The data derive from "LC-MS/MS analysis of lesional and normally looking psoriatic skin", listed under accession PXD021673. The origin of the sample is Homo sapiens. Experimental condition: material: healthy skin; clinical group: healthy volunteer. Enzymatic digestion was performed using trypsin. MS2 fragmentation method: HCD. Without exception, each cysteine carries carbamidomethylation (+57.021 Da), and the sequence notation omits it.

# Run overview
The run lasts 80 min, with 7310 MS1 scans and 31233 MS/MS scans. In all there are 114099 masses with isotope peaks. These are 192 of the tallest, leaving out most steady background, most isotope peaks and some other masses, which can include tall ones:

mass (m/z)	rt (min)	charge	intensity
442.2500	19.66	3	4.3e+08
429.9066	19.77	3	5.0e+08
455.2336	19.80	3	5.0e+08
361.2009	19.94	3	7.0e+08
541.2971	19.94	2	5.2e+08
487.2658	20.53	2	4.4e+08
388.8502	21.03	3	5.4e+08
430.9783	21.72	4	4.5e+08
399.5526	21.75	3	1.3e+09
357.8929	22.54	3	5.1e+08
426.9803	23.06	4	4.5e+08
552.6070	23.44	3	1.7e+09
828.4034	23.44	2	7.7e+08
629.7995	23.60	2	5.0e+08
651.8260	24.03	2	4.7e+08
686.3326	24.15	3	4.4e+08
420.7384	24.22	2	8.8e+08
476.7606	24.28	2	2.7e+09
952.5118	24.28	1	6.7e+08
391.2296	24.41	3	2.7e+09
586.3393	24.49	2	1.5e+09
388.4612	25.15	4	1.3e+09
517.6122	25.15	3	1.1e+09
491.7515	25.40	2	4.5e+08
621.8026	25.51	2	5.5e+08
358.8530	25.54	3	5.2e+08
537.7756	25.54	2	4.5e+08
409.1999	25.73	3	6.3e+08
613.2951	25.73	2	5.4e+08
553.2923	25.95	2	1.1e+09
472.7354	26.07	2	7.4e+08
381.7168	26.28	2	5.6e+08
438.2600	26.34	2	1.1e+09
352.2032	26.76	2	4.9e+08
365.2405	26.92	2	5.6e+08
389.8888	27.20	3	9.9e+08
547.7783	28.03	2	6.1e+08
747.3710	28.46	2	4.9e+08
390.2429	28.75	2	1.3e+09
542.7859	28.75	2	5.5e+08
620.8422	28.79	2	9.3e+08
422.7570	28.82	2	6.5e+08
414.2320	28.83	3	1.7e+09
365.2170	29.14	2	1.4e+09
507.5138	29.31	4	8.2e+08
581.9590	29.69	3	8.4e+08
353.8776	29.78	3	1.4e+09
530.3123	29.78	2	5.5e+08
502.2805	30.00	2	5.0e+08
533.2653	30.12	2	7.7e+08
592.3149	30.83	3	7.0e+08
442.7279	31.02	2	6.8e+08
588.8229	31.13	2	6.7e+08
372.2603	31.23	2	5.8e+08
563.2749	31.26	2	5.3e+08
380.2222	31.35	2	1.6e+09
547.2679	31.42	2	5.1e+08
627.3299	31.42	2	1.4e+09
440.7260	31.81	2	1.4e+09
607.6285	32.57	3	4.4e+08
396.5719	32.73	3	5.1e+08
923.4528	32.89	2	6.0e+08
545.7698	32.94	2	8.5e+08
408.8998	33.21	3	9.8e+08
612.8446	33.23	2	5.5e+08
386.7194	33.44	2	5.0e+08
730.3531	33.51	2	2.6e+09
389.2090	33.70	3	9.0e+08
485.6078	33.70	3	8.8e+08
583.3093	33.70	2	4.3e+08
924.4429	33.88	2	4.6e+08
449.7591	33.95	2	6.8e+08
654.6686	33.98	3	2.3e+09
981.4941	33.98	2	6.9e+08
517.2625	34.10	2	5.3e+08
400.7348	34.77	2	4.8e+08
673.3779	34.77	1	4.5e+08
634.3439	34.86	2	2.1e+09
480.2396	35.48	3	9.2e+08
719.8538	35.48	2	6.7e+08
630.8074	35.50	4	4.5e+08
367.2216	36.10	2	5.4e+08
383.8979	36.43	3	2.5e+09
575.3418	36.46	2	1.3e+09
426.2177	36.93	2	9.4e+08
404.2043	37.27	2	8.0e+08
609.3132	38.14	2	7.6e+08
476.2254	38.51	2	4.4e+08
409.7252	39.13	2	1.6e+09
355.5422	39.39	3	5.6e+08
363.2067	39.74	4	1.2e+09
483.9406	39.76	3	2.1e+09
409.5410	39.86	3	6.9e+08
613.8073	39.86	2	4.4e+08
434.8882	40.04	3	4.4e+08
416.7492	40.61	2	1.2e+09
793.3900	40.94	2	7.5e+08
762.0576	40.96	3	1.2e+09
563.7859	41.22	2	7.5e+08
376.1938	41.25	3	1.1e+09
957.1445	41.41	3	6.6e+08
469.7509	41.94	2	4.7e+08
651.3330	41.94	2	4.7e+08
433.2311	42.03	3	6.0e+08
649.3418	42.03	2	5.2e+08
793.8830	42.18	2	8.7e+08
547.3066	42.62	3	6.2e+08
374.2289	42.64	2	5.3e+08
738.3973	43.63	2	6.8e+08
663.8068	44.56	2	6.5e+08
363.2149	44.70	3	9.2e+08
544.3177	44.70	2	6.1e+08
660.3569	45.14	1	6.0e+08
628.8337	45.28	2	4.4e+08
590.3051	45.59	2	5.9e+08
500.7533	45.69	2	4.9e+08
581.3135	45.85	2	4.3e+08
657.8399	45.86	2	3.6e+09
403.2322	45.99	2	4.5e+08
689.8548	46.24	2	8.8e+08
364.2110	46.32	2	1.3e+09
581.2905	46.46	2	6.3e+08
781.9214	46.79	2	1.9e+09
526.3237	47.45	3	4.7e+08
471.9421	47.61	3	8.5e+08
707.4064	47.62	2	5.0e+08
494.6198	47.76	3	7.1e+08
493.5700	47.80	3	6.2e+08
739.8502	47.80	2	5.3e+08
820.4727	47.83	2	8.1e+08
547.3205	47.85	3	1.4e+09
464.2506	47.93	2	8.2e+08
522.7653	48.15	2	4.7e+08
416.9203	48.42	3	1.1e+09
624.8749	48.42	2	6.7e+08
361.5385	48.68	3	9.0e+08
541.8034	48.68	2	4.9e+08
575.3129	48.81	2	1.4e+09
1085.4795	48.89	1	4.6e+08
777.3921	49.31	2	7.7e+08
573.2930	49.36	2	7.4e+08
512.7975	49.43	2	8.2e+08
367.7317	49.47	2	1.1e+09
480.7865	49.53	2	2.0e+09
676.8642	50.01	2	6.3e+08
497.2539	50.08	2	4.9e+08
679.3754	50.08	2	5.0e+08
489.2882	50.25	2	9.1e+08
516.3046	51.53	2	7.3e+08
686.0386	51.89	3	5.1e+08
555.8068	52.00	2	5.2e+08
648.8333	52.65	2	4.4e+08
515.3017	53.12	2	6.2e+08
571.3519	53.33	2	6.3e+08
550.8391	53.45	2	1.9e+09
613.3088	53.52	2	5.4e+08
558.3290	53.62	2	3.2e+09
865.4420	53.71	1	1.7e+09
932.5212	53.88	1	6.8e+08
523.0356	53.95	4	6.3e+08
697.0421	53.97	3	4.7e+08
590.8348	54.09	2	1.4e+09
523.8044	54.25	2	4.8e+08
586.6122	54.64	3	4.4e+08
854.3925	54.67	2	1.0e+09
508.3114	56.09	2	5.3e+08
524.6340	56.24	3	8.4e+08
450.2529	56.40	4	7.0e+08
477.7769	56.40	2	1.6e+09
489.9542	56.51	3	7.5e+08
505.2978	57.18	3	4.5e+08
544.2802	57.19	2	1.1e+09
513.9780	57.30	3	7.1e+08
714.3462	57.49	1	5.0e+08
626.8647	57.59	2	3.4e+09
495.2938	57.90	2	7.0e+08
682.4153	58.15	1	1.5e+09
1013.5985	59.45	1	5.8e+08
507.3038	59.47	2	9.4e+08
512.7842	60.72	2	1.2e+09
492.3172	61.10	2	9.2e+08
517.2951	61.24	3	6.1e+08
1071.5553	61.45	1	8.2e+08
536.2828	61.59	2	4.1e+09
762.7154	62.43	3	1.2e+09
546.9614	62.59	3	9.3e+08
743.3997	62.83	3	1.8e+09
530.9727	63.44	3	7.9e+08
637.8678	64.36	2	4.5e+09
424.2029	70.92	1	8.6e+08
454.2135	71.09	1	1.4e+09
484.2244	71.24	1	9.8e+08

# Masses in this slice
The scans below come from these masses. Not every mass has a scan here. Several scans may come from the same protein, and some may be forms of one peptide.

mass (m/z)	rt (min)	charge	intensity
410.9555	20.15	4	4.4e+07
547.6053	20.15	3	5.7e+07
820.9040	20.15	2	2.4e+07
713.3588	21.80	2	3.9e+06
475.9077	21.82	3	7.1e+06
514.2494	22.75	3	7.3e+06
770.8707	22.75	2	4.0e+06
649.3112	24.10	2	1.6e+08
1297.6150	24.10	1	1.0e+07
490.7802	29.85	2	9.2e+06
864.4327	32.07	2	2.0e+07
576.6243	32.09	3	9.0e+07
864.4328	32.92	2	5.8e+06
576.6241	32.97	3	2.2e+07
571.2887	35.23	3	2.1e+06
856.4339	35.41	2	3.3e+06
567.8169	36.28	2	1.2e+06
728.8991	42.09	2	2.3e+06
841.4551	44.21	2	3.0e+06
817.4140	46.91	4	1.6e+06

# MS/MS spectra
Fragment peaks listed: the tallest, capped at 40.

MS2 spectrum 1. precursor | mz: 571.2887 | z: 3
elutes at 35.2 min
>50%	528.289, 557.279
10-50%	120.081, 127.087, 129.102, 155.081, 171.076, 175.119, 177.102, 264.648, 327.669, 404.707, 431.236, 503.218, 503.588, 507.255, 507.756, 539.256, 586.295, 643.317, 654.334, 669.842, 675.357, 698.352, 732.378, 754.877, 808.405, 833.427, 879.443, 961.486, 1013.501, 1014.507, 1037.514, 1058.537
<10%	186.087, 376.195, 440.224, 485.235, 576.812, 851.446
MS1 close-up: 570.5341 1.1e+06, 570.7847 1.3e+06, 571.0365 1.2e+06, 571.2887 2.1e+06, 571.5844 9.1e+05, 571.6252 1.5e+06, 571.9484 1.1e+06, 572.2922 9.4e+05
Hits: {"GARGSAGPPGATGFPGAAGR": "strong"}
Matched peaks: 120.08 = imm(F), 127.09 = internal-GP-CO, 155.08 = internal-GP, 175.12 = y1, 264.65 = y6 2+, 327.67 = b8 2+, 376.20 = b9 2+, 404.71 = b10 2+, 431.24 = y5, 440.22 = b11 2+, 528.29 = y6, 557.28 = b7, 654.33 = b8, 675.36 = y7, 732.38 = y8, 808.41 = b10, 833.43 = y9, 851.45 = a11, 879.44 = b11, 961.49 = y11, 1037.51 = b13, 1058.54 = y12

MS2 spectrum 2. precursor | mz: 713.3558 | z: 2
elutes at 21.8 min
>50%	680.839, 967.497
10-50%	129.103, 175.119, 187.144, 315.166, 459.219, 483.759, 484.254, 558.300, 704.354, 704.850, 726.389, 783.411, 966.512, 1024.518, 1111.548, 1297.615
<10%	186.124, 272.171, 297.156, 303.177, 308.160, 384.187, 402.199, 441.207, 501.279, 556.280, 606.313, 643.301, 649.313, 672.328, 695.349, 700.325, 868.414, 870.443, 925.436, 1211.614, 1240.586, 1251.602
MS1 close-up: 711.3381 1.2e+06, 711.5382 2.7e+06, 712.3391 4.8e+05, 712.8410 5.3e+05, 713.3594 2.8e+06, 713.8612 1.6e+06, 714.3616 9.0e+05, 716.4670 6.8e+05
Hits: {"KGESGPSGPAGPTGAR": "very strong"}
Matched peaks: 175.12 = y1, 186.12 = b2, 297.16 = b3-H2O, 303.18 = y3, 315.17 = b3, 384.19 = b4-H2O, 402.20 = b4, 441.21 = b5-H2O, 459.22 = b5, 484.25 = y11 2+, 501.28 = y5, 558.30 = y6, 643.30 = b7, 649.31 = y15 2+, 672.33 = a8, 700.33 = b8, 704.35 = precursor-H2O 2+, 704.85 = precursor-NH3 2+, 726.39 = y8, 783.41 = y9, 868.41 = b10, 870.44 = y10, 925.44 = b11, 967.50 = y11, 1024.52 = y12, 1111.55 = y13, 1240.59 = y14, 1251.60 = b15, 1297.62 = y15

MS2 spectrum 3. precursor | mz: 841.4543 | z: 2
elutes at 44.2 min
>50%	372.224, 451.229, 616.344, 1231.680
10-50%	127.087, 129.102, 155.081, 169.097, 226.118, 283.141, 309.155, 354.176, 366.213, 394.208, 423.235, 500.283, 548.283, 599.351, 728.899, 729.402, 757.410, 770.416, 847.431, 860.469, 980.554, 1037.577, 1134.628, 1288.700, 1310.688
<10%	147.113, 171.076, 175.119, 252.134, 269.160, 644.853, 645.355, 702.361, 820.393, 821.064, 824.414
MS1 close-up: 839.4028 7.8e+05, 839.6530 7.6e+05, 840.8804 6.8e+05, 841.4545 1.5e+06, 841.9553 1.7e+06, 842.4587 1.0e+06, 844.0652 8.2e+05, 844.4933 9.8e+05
Hits: {"PAGPAGPPGPIGNVGAPGAK": "very strong"}
Matched peaks: 127.09 = internal-GP-CO, 129.10 = y1-H2O, 147.11 = y1, 155.08 = internal-GP, 169.10 = b2, 226.12 = b3, 252.13 = internal-GPP, 283.14 = internal-GPAG, 309.16 = internal-GPPG, 366.21 = a5, 372.22 = y4, 394.21 = b5, 423.24 = a6, 451.23 = b6, 500.28 = y6, 548.28 = b7, 599.35 = y7, 616.34 = y14 2+, 644.85 = y15 2+, 645.36 = y15 2+ iso1, 702.36 = b9, 728.90 = y17 2+, 729.40 = y17 2+ iso1, 757.41 = y18 2+, 770.42 = y9, 980.55 = y11, 1037.58 = y12, 1134.63 = y13, 1231.68 = y14, 1288.70 = y15, 1310.69 = b16

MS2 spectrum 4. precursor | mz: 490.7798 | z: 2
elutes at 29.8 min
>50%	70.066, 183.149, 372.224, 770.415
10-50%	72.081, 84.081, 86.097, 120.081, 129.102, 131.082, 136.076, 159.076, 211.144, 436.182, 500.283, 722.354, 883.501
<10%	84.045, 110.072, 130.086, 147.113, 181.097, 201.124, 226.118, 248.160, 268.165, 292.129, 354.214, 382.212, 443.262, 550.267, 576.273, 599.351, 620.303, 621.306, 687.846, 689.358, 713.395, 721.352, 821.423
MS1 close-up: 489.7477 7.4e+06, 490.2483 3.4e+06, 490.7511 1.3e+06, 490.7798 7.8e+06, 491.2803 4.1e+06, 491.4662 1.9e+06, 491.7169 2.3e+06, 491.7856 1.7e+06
Against scan 3, this peptide measures about 701.35 Da lighter. The peaks in common include scan 3's y1, y4, y6, y7 and y9.
Hits: {"PIGNVGAPGAK": "very strong"}
Matched peaks: 70.07 = imm(P), 72.08 = imm(V), 84.08 = imm(K-NH3), 86.10 = imm(L/I), 129.10 = y1-H2O, 130.09 = y1-NH3, 147.11 = y1, 183.15 = a2, 201.12 = y2-NH3, 211.14 = b2, 226.12 = internal-GAP, 268.17 = b3, 354.21 = y4-H2O, 372.22 = y4, 382.21 = b4, 443.26 = y5, 500.28 = y6, 599.35 = y7, 689.36 = b8-NH3, 713.40 = y8, 770.42 = y9, 883.50 = y10

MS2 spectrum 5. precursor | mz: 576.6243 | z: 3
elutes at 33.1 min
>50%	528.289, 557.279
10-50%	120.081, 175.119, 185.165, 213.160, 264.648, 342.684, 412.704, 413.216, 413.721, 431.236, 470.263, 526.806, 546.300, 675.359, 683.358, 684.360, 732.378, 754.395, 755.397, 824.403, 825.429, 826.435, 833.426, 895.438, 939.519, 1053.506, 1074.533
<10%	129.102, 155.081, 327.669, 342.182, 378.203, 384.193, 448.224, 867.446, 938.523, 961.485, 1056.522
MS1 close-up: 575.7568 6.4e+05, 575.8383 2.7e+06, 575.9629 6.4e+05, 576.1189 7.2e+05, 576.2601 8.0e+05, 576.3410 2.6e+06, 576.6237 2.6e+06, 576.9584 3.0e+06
Compared with scan 1, this peptide measures about 16.01 Da heavier. Recurring here: that scan's y1, y5, y6, y6 2+, y7, y8, y9 and y11. Shifted by that mass, divided by the ion's charge: that scan's b9 2+ to 384.19, b10 to 824.40, b10 2+ to 412.70, b11 to 895.44, b11 2+ to 448.22.
Hits: {"GARGSAGPP(ox)GATGFPGAAGR": "strong"}
Matched peaks: 120.08 = imm(F), 155.08 = internal-GP, 175.12 = y1, 264.65 = y6 2+, 327.67 = b8 2+, 384.19 = b9 2+, 412.70 = b10 2+, 431.24 = y5, 448.22 = b11 2+, 528.29 = y6, 557.28 = b7, 675.36 = y7, 732.38 = y8, 824.40 = b10, 833.43 = y9, 867.45 = a11, 895.44 = b11, 961.49 = y11, 1053.51 = b13, 1056.52 = y12-H2O, 1074.53 = y12

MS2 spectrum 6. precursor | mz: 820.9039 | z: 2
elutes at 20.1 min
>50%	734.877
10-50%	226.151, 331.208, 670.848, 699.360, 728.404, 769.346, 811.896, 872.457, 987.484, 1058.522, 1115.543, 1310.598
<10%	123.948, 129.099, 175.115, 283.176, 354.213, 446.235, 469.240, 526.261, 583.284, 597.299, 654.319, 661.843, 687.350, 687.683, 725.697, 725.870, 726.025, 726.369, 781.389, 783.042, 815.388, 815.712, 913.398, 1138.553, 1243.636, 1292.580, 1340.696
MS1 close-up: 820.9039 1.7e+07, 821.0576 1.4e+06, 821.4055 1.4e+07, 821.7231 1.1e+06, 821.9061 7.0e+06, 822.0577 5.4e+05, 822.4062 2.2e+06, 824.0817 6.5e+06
Hits: {"GDAGPKGADGSPGKDGVR": "very strong"}
Matched peaks: 283.18 = internal-GPK, 331.21 = y3, 354.21 = internal-AGPK, 446.24 = y4, 469.24 = internal-PKGAD, 526.26 = b6, 583.28 = b7, 654.32 = b8, 661.84 = y14-H2O 2+, 670.85 = y14 2+, 699.36 = y15 2+, 725.87 = y16-H2O 2+, 726.37 = y16-NH3 2+, 728.40 = y7, 734.88 = y16 2+, 769.35 = b9, 811.90 = precursor-H2O 2+, 872.46 = y9, 913.40 = b11, 987.48 = y10, 1058.52 = y11, 1115.54 = y12, 1243.64 = y13, 1292.58 = b15-H2O, 1310.60 = b15, 1340.70 = y14

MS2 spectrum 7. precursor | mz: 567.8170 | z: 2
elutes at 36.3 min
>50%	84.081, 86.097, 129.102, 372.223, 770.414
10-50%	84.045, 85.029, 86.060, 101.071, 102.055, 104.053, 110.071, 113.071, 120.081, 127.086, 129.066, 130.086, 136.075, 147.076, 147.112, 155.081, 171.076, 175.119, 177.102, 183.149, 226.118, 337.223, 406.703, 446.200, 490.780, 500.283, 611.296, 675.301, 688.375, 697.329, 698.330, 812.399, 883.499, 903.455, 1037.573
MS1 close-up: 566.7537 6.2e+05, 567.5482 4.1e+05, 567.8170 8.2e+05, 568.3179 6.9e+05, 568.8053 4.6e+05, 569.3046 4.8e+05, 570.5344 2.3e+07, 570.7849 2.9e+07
Compared with scan 4, the neutral mass is about 154.07 Da heavier. Shared peaks include that scan's y1, y4, y6, y9 and y10.
Hits: {"PGPIGNVGAPGAK": "very strong"}
Matched peaks: 84.08 = imm(K-NH3), 86.10 = imm(L/I), 127.09 = a2, 129.10 = y1-H2O, 130.09 = y1-NH3, 147.11 = y1, 155.08 = b2, 226.12 = internal-GAP, 372.22 = y4, 490.78 = y11 2+, 500.28 = y6, 770.41 = y9, 883.50 = y10, 1037.57 = y12

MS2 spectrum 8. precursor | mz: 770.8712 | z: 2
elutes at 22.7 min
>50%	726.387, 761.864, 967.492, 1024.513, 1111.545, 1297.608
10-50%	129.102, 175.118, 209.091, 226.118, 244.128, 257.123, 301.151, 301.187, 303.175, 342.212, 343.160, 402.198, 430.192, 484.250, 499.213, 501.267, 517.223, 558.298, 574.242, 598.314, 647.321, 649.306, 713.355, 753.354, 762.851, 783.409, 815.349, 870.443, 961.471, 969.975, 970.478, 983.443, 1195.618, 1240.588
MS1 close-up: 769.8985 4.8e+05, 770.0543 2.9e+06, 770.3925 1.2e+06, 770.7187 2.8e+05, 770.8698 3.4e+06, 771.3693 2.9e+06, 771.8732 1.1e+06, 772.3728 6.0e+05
Against scan 2, this peptide measures about 115.03 Da heavier. Shared peaks include that scan's y10, y11, y11 2+, y12, y13, y14, y15 and y15 2+. Shifted by that mass: scan 2's b2 to 301.15 (b3 here), b3 to 430.19 (b4 here), b4 to 517.22 (b5 here), b5 to 574.24 (b6 here), b8 to 815.35 (b9 here).
Hits: {"DKGESGPSGPAGPTGAR": "very strong"}
Matched peaks: 175.12 = y1, 226.12 = b2-H2O, 244.13 = b2, 301.15 = b3, 303.18 = y3, 402.20 = a4, 430.19 = b4, 484.25 = y11 2+, 499.21 = b5-H2O, 517.22 = b5, 558.30 = y6, 574.24 = b6, 649.31 = y15 2+, 713.36 = y16 2+, 726.39 = y8, 761.86 = precursor-H2O 2+, 783.41 = y9, 815.35 = b9, 870.44 = y10, 967.49 = y11, 983.44 = b11, 1024.51 = y12, 1111.55 = y13, 1240.59 = y14, 1297.61 = y15

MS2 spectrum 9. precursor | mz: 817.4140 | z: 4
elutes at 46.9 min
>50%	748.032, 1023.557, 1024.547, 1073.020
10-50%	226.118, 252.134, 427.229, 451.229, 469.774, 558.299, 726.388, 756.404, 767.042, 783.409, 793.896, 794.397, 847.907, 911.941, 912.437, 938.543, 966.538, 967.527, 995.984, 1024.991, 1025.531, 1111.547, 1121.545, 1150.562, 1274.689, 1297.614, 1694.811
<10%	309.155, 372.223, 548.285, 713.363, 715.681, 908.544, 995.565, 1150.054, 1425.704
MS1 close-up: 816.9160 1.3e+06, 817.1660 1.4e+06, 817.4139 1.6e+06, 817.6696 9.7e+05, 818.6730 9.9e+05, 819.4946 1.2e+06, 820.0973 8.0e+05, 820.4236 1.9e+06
Hits: {"DGVRGLTGPIGPPGPAGAPGDKGESGPSGPAGPTGAR at M+2": "strong"}
Matched peaks: 226.12 = internal-GPA, 252.13 = internal-GPP, 309.16 = internal-GPPG, 427.23 = b9 2+, 451.23 = internal-PGPAGA, 558.30 = y6, 713.36 = y16 2+, 715.68 = y25 3+, 726.39 = y8, 748.03 = y26 3+, 756.40 = b8, 767.04 = y27 3+, 783.41 = y9, 847.91 = y19 2+, 911.94 = y21 2+, 912.44 = y21 2+ iso1, 938.54 = a10, 966.54 = b10, 995.57 = a11, 995.98 = y23 2+, 1023.56 = b11, 1073.02 = y25 2+, 1111.55 = y13, 1121.55 = y26 2+, 1150.05 = y27 2+, 1150.56 = y27 2+ iso1, 1274.69 = b14, 1297.61 = y15, 1425.70 = y16, 1694.81 = y19

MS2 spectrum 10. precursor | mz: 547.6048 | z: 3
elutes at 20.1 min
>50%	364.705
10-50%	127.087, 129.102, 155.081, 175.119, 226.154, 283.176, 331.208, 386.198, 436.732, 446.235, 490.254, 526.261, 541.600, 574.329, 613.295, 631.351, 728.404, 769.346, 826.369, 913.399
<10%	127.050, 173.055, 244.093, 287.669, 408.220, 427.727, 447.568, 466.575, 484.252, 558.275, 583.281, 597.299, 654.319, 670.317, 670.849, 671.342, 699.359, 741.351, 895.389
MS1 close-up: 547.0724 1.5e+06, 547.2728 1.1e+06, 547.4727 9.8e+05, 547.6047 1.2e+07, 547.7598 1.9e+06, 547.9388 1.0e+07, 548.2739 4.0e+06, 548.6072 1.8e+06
The same neutral mass as scan 6, at another charge and at about the same time. Shared peaks include that scan's b8, b9, b11, y3, y4, y7, y14 2+ and y15 2+.
Hits: {"GDAGPKGADGSPGKDGVR": "very strong"}
Matched peaks: 127.09 = internal-GP-CO, 155.08 = internal-GP, 173.06 = b2, 175.12 = y1, 226.15 = internal-PK, 244.09 = b3, 283.18 = internal-GPK, 287.67 = y5 2+, 331.21 = y3, 364.71 = y7 2+, 408.22 = y8 2+, 427.73 = y9-H2O 2+, 436.73 = y9 2+, 446.24 = y4, 466.58 = y15 3+, 490.25 = y16 3+, 526.26 = b6, 541.60 = precursor-H2O 3+, 558.28 = y12 2+, 574.33 = y5, 583.28 = b7, 631.35 = y6, 654.32 = b8, 670.85 = y14 2+, 699.36 = y15 2+, 728.40 = y7, 741.35 = a9, 769.35 = b9, 826.37 = b10, 895.39 = b11-H2O, 913.40 = b11

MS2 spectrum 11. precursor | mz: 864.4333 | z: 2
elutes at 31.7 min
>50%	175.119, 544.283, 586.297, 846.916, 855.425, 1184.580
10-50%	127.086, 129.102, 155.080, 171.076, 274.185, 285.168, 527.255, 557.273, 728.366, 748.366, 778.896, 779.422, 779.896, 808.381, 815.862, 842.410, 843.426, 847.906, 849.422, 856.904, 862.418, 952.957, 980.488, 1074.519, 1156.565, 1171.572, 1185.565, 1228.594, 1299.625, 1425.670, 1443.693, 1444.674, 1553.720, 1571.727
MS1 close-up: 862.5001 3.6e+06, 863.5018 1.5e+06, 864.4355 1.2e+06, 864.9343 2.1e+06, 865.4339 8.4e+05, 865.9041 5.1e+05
Same neutral mass as scan 5, in a different charge state. A modification may sit on another residue here, which would move the fragments between the two sites. Shared peaks include that scan's b7, y1 and y12.
Hits: {"GARGSAGPPGATGFP(ox)GAAGR": "moderate"}
Matched peaks: 127.09 = internal-GP-CO, 155.08 = internal-GP, 171.08 = internal-P(ox)G, 175.12 = y1, 285.17 = b3, 527.26 = y6-NH3, 544.28 = y6, 557.27 = b7, 586.30 = y13 2+, 748.37 = y8, 849.42 = y9, 855.43 = precursor-H2O 2+, 862.42 = b11-NH3, 980.49 = b12, 1074.52 = y12, 1171.57 = y13, 1184.58 = b14, 1228.59 = y14, 1299.63 = y15, 1425.67 = b17, 1443.69 = y17, 1553.72 = b19

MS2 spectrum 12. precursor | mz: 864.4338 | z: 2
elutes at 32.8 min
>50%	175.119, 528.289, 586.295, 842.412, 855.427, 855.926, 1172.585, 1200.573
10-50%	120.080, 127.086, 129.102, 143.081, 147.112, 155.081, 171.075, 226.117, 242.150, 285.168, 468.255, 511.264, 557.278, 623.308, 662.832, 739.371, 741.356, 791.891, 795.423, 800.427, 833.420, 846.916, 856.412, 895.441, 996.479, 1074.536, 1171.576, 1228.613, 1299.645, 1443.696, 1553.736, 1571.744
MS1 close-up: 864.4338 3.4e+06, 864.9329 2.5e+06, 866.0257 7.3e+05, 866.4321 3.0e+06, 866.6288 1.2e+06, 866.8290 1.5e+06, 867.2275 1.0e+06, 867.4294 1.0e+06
Hits: {"GARGSAGPP(ox)GATGFPGAAGR": "weak"}
Matched peaks: 120.08 = imm(F), 127.09 = internal-GP-CO, 143.08 = internal-AA, 155.08 = internal-GP, 171.08 = internal-P(ox)G, 175.12 = y1, 226.12 = internal-AGP, 285.17 = b3, 511.26 = y6-NH3, 528.29 = y6, 557.28 = b7, 586.30 = y13 2+, 791.89 = y18-NH3 2+, 833.42 = y9, 855.43 = precursor-H2O 2+, 855.93 = precursor-NH3 2+, 895.44 = b11, 996.48 = b12, 1074.54 = y12, 1171.58 = y13, 1172.59 = a14, 1200.57 = b14, 1228.61 = y14, 1299.65 = y15, 1443.70 = y17, 1553.74 = b19

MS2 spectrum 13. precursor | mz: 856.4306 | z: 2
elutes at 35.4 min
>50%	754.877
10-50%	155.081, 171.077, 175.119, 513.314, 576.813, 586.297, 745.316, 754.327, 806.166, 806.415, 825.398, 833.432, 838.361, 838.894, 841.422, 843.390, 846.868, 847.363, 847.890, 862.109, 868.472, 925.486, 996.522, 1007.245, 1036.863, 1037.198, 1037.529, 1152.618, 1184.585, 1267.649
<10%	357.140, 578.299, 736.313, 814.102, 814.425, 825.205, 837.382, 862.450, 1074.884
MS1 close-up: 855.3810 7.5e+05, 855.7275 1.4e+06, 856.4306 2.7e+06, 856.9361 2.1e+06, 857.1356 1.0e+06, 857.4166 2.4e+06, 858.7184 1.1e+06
Same neutral mass as scan 1, in a different charge state and at about the same time. The peaks in common include scan 1's b13, y1 and y9.
Hits: {"GARGSAGPPGATGFPGAAGR": "strong"}
Matched peaks: 175.12 = y1, 578.30 = y13 2+, 833.43 = y9, 1037.53 = b13, 1184.59 = b14

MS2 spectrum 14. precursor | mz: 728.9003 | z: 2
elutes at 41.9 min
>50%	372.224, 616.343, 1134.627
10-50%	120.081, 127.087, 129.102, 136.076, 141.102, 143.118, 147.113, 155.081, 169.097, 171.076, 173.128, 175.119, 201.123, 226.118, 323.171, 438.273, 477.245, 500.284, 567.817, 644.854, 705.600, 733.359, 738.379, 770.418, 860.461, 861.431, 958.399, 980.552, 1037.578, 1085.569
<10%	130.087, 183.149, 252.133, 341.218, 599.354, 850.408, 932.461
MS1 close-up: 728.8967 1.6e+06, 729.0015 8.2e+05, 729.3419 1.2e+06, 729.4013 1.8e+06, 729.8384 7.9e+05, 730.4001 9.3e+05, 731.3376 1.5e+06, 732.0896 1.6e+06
Against scan 3, the neutral mass is about 225.11 Da lighter. Shared peaks include scan 3's y6, y7, y9, y11, y12, y13, y14 2+ and y15 2+. Shifted by that mass: that scan's b7 to 323.17 (b4 here), b9 to 477.25 (b6 here), b16 to 1085.57 (b13 here).
Hits: {"PAGPPGPIGNVGAPGAK": "very strong"}
Matched peaks: 127.09 = internal-GP-CO, 129.10 = y1-H2O, 130.09 = y1-NH3, 141.10 = a2, 147.11 = y1, 155.08 = internal-GP, 169.10 = b2, 201.12 = y2-NH3, 226.12 = b3, 252.13 = internal-GPP, 323.17 = b4, 372.22 = y4, 477.25 = b6, 500.28 = y6, 567.82 = y13 2+, 599.35 = y7, 616.34 = y14 2+, 644.85 = y15 2+, 770.42 = y9, 980.55 = y11, 1037.58 = y12, 1085.57 = b13, 1134.63 = y13

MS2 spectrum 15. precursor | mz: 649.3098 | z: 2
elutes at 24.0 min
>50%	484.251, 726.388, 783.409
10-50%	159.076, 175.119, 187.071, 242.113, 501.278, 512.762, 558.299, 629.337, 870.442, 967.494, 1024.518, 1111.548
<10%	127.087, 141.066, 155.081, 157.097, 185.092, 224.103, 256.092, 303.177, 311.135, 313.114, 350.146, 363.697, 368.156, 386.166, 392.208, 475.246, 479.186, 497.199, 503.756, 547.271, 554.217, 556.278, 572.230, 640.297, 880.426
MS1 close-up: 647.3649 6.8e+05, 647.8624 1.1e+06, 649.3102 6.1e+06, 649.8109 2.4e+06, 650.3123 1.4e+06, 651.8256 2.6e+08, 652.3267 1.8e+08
Relative to scan 2, the neutral mass is about 128.09 Da lighter. Recurring here: that scan's y6, y8, y9, y10, y11, y11 2+, y12 and y13. Moved by the same mass: that scan's b3 to 187.07 (b2 here), b8 to 572.23 (b7 here).
Hits: {"GESGPSGPAGPTGAR": "very strong"}
Matched peaks: 127.09 = internal-GP-CO, 155.08 = internal-GP, 157.10 = internal-PS-CO, 159.08 = a2, 175.12 = y1, 185.09 = internal-PS, 187.07 = b2, 224.10 = internal-SGP-H2O, 242.11 = internal-SGP, 256.09 = b3-H2O, 303.18 = y3, 313.11 = b4-H2O, 363.70 = y8 2+, 392.21 = y9 2+, 475.25 = y11-H2O 2+, 484.25 = y11 2+, 497.20 = b6-H2O, 501.28 = y5, 503.76 = y12-H2O 2+, 512.76 = y12 2+, 547.27 = y13-H2O 2+, 554.22 = b7-H2O, 556.28 = y13 2+, 558.30 = y6, 572.23 = b7, 629.34 = y7, 726.39 = y8, 783.41 = y9, 870.44 = y10, 967.49 = y11, 1024.52 = y12, 1111.55 = y13

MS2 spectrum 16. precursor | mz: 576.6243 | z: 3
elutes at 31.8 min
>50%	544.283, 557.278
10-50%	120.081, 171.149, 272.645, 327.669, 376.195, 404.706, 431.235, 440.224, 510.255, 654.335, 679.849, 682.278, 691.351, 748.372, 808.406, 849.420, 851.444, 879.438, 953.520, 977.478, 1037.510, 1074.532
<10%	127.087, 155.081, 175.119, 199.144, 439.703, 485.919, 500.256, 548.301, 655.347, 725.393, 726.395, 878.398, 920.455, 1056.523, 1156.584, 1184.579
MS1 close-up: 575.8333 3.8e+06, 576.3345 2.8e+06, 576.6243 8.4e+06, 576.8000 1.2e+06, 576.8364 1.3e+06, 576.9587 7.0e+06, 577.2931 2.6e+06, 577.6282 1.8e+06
The same precursor as scan 5. A modification may sit on another residue here, which would move the fragments between the two sites. The peaks in common include scan 5's b7, b8 2+, y1, y5 and y12.
Hits: {"GARGSAGPPGATGFP(ox)GAAGR": "strong"}
Matched peaks: 120.08 = imm(F), 127.09 = internal-GP-CO, 155.08 = internal-GP, 175.12 = y1, 272.65 = y6 2+, 327.67 = b8 2+, 376.20 = b9 2+, 404.71 = b10 2+, 431.24 = y5, 440.22 = b11 2+, 500.26 = b6, 510.26 = b13-H2O 2+, 544.28 = y6, 557.28 = b7, 654.34 = b8, 691.35 = y7, 748.37 = y8, 808.41 = b10, 849.42 = y9, 851.44 = a11, 879.44 = b11, 920.46 = y10, 977.48 = y11, 1037.51 = b13, 1056.52 = y12-H2O, 1074.53 = y12, 1156.58 = a14, 1184.58 = b14

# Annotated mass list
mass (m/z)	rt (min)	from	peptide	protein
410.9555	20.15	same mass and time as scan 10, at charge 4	GDAGPKGADGSPGKDGVR	COL1A1
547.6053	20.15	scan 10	GDAGPKGADGSPGKDGVR	COL1A1
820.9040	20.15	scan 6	GDAGPKGADGSPGKDGVR	COL1A1
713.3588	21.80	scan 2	KGESGPSGPAGPTGAR	COL1A1
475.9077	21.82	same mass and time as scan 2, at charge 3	KGESGPSGPAGPTGAR	COL1A1
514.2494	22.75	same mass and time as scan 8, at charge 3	DKGESGPSGPAGPTGAR	COL1A1
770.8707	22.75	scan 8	DKGESGPSGPAGPTGAR	COL1A1
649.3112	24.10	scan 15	GESGPSGPAGPTGAR	COL1A1
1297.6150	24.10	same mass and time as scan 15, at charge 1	GESGPSGPAGPTGAR	COL1A1
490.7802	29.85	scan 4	PIGNVGAPGAK	COL1A1
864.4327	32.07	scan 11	GARGSAGPPGATGFP(ox)GAAGR (uncertain)	COL1A1, if the peptide is right
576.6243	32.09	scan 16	GARGSAGPPGATGFP(ox)GAAGR	COL1A1
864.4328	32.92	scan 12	GARGSAGPP(ox)GATGFPGAAGR (only a guess)	COL1A1, if the peptide is right
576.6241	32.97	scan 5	GARGSAGPP(ox)GATGFPGAAGR	COL1A1
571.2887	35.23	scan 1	GARGSAGPPGATGFPGAAGR	COL1A1
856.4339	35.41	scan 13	GARGSAGPPGATGFPGAAGR	COL1A1
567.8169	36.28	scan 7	PGPIGNVGAPGAK	COL1A1
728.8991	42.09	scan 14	PAGPPGPIGNVGAPGAK	COL1A1
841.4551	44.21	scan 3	PAGPAGPPGPIGNVGAPGAK	COL1A1
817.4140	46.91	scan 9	DGVRGLTGPIGPPGPAGAPGDKGESGPSGPAGPTGAR at M+2	COL1A1

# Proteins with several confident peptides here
- Scans 1, 2, 3, 4, 5, 6, 7, 8, 9, 10, 13, 14, 15 and 16: 10 peptides of Collagen alpha-1(I) chain (COL1A1, P02452). These scans cover residues 746-796 and 843-882 of its 1464 residues. Scans 11 and 12 may belong here too.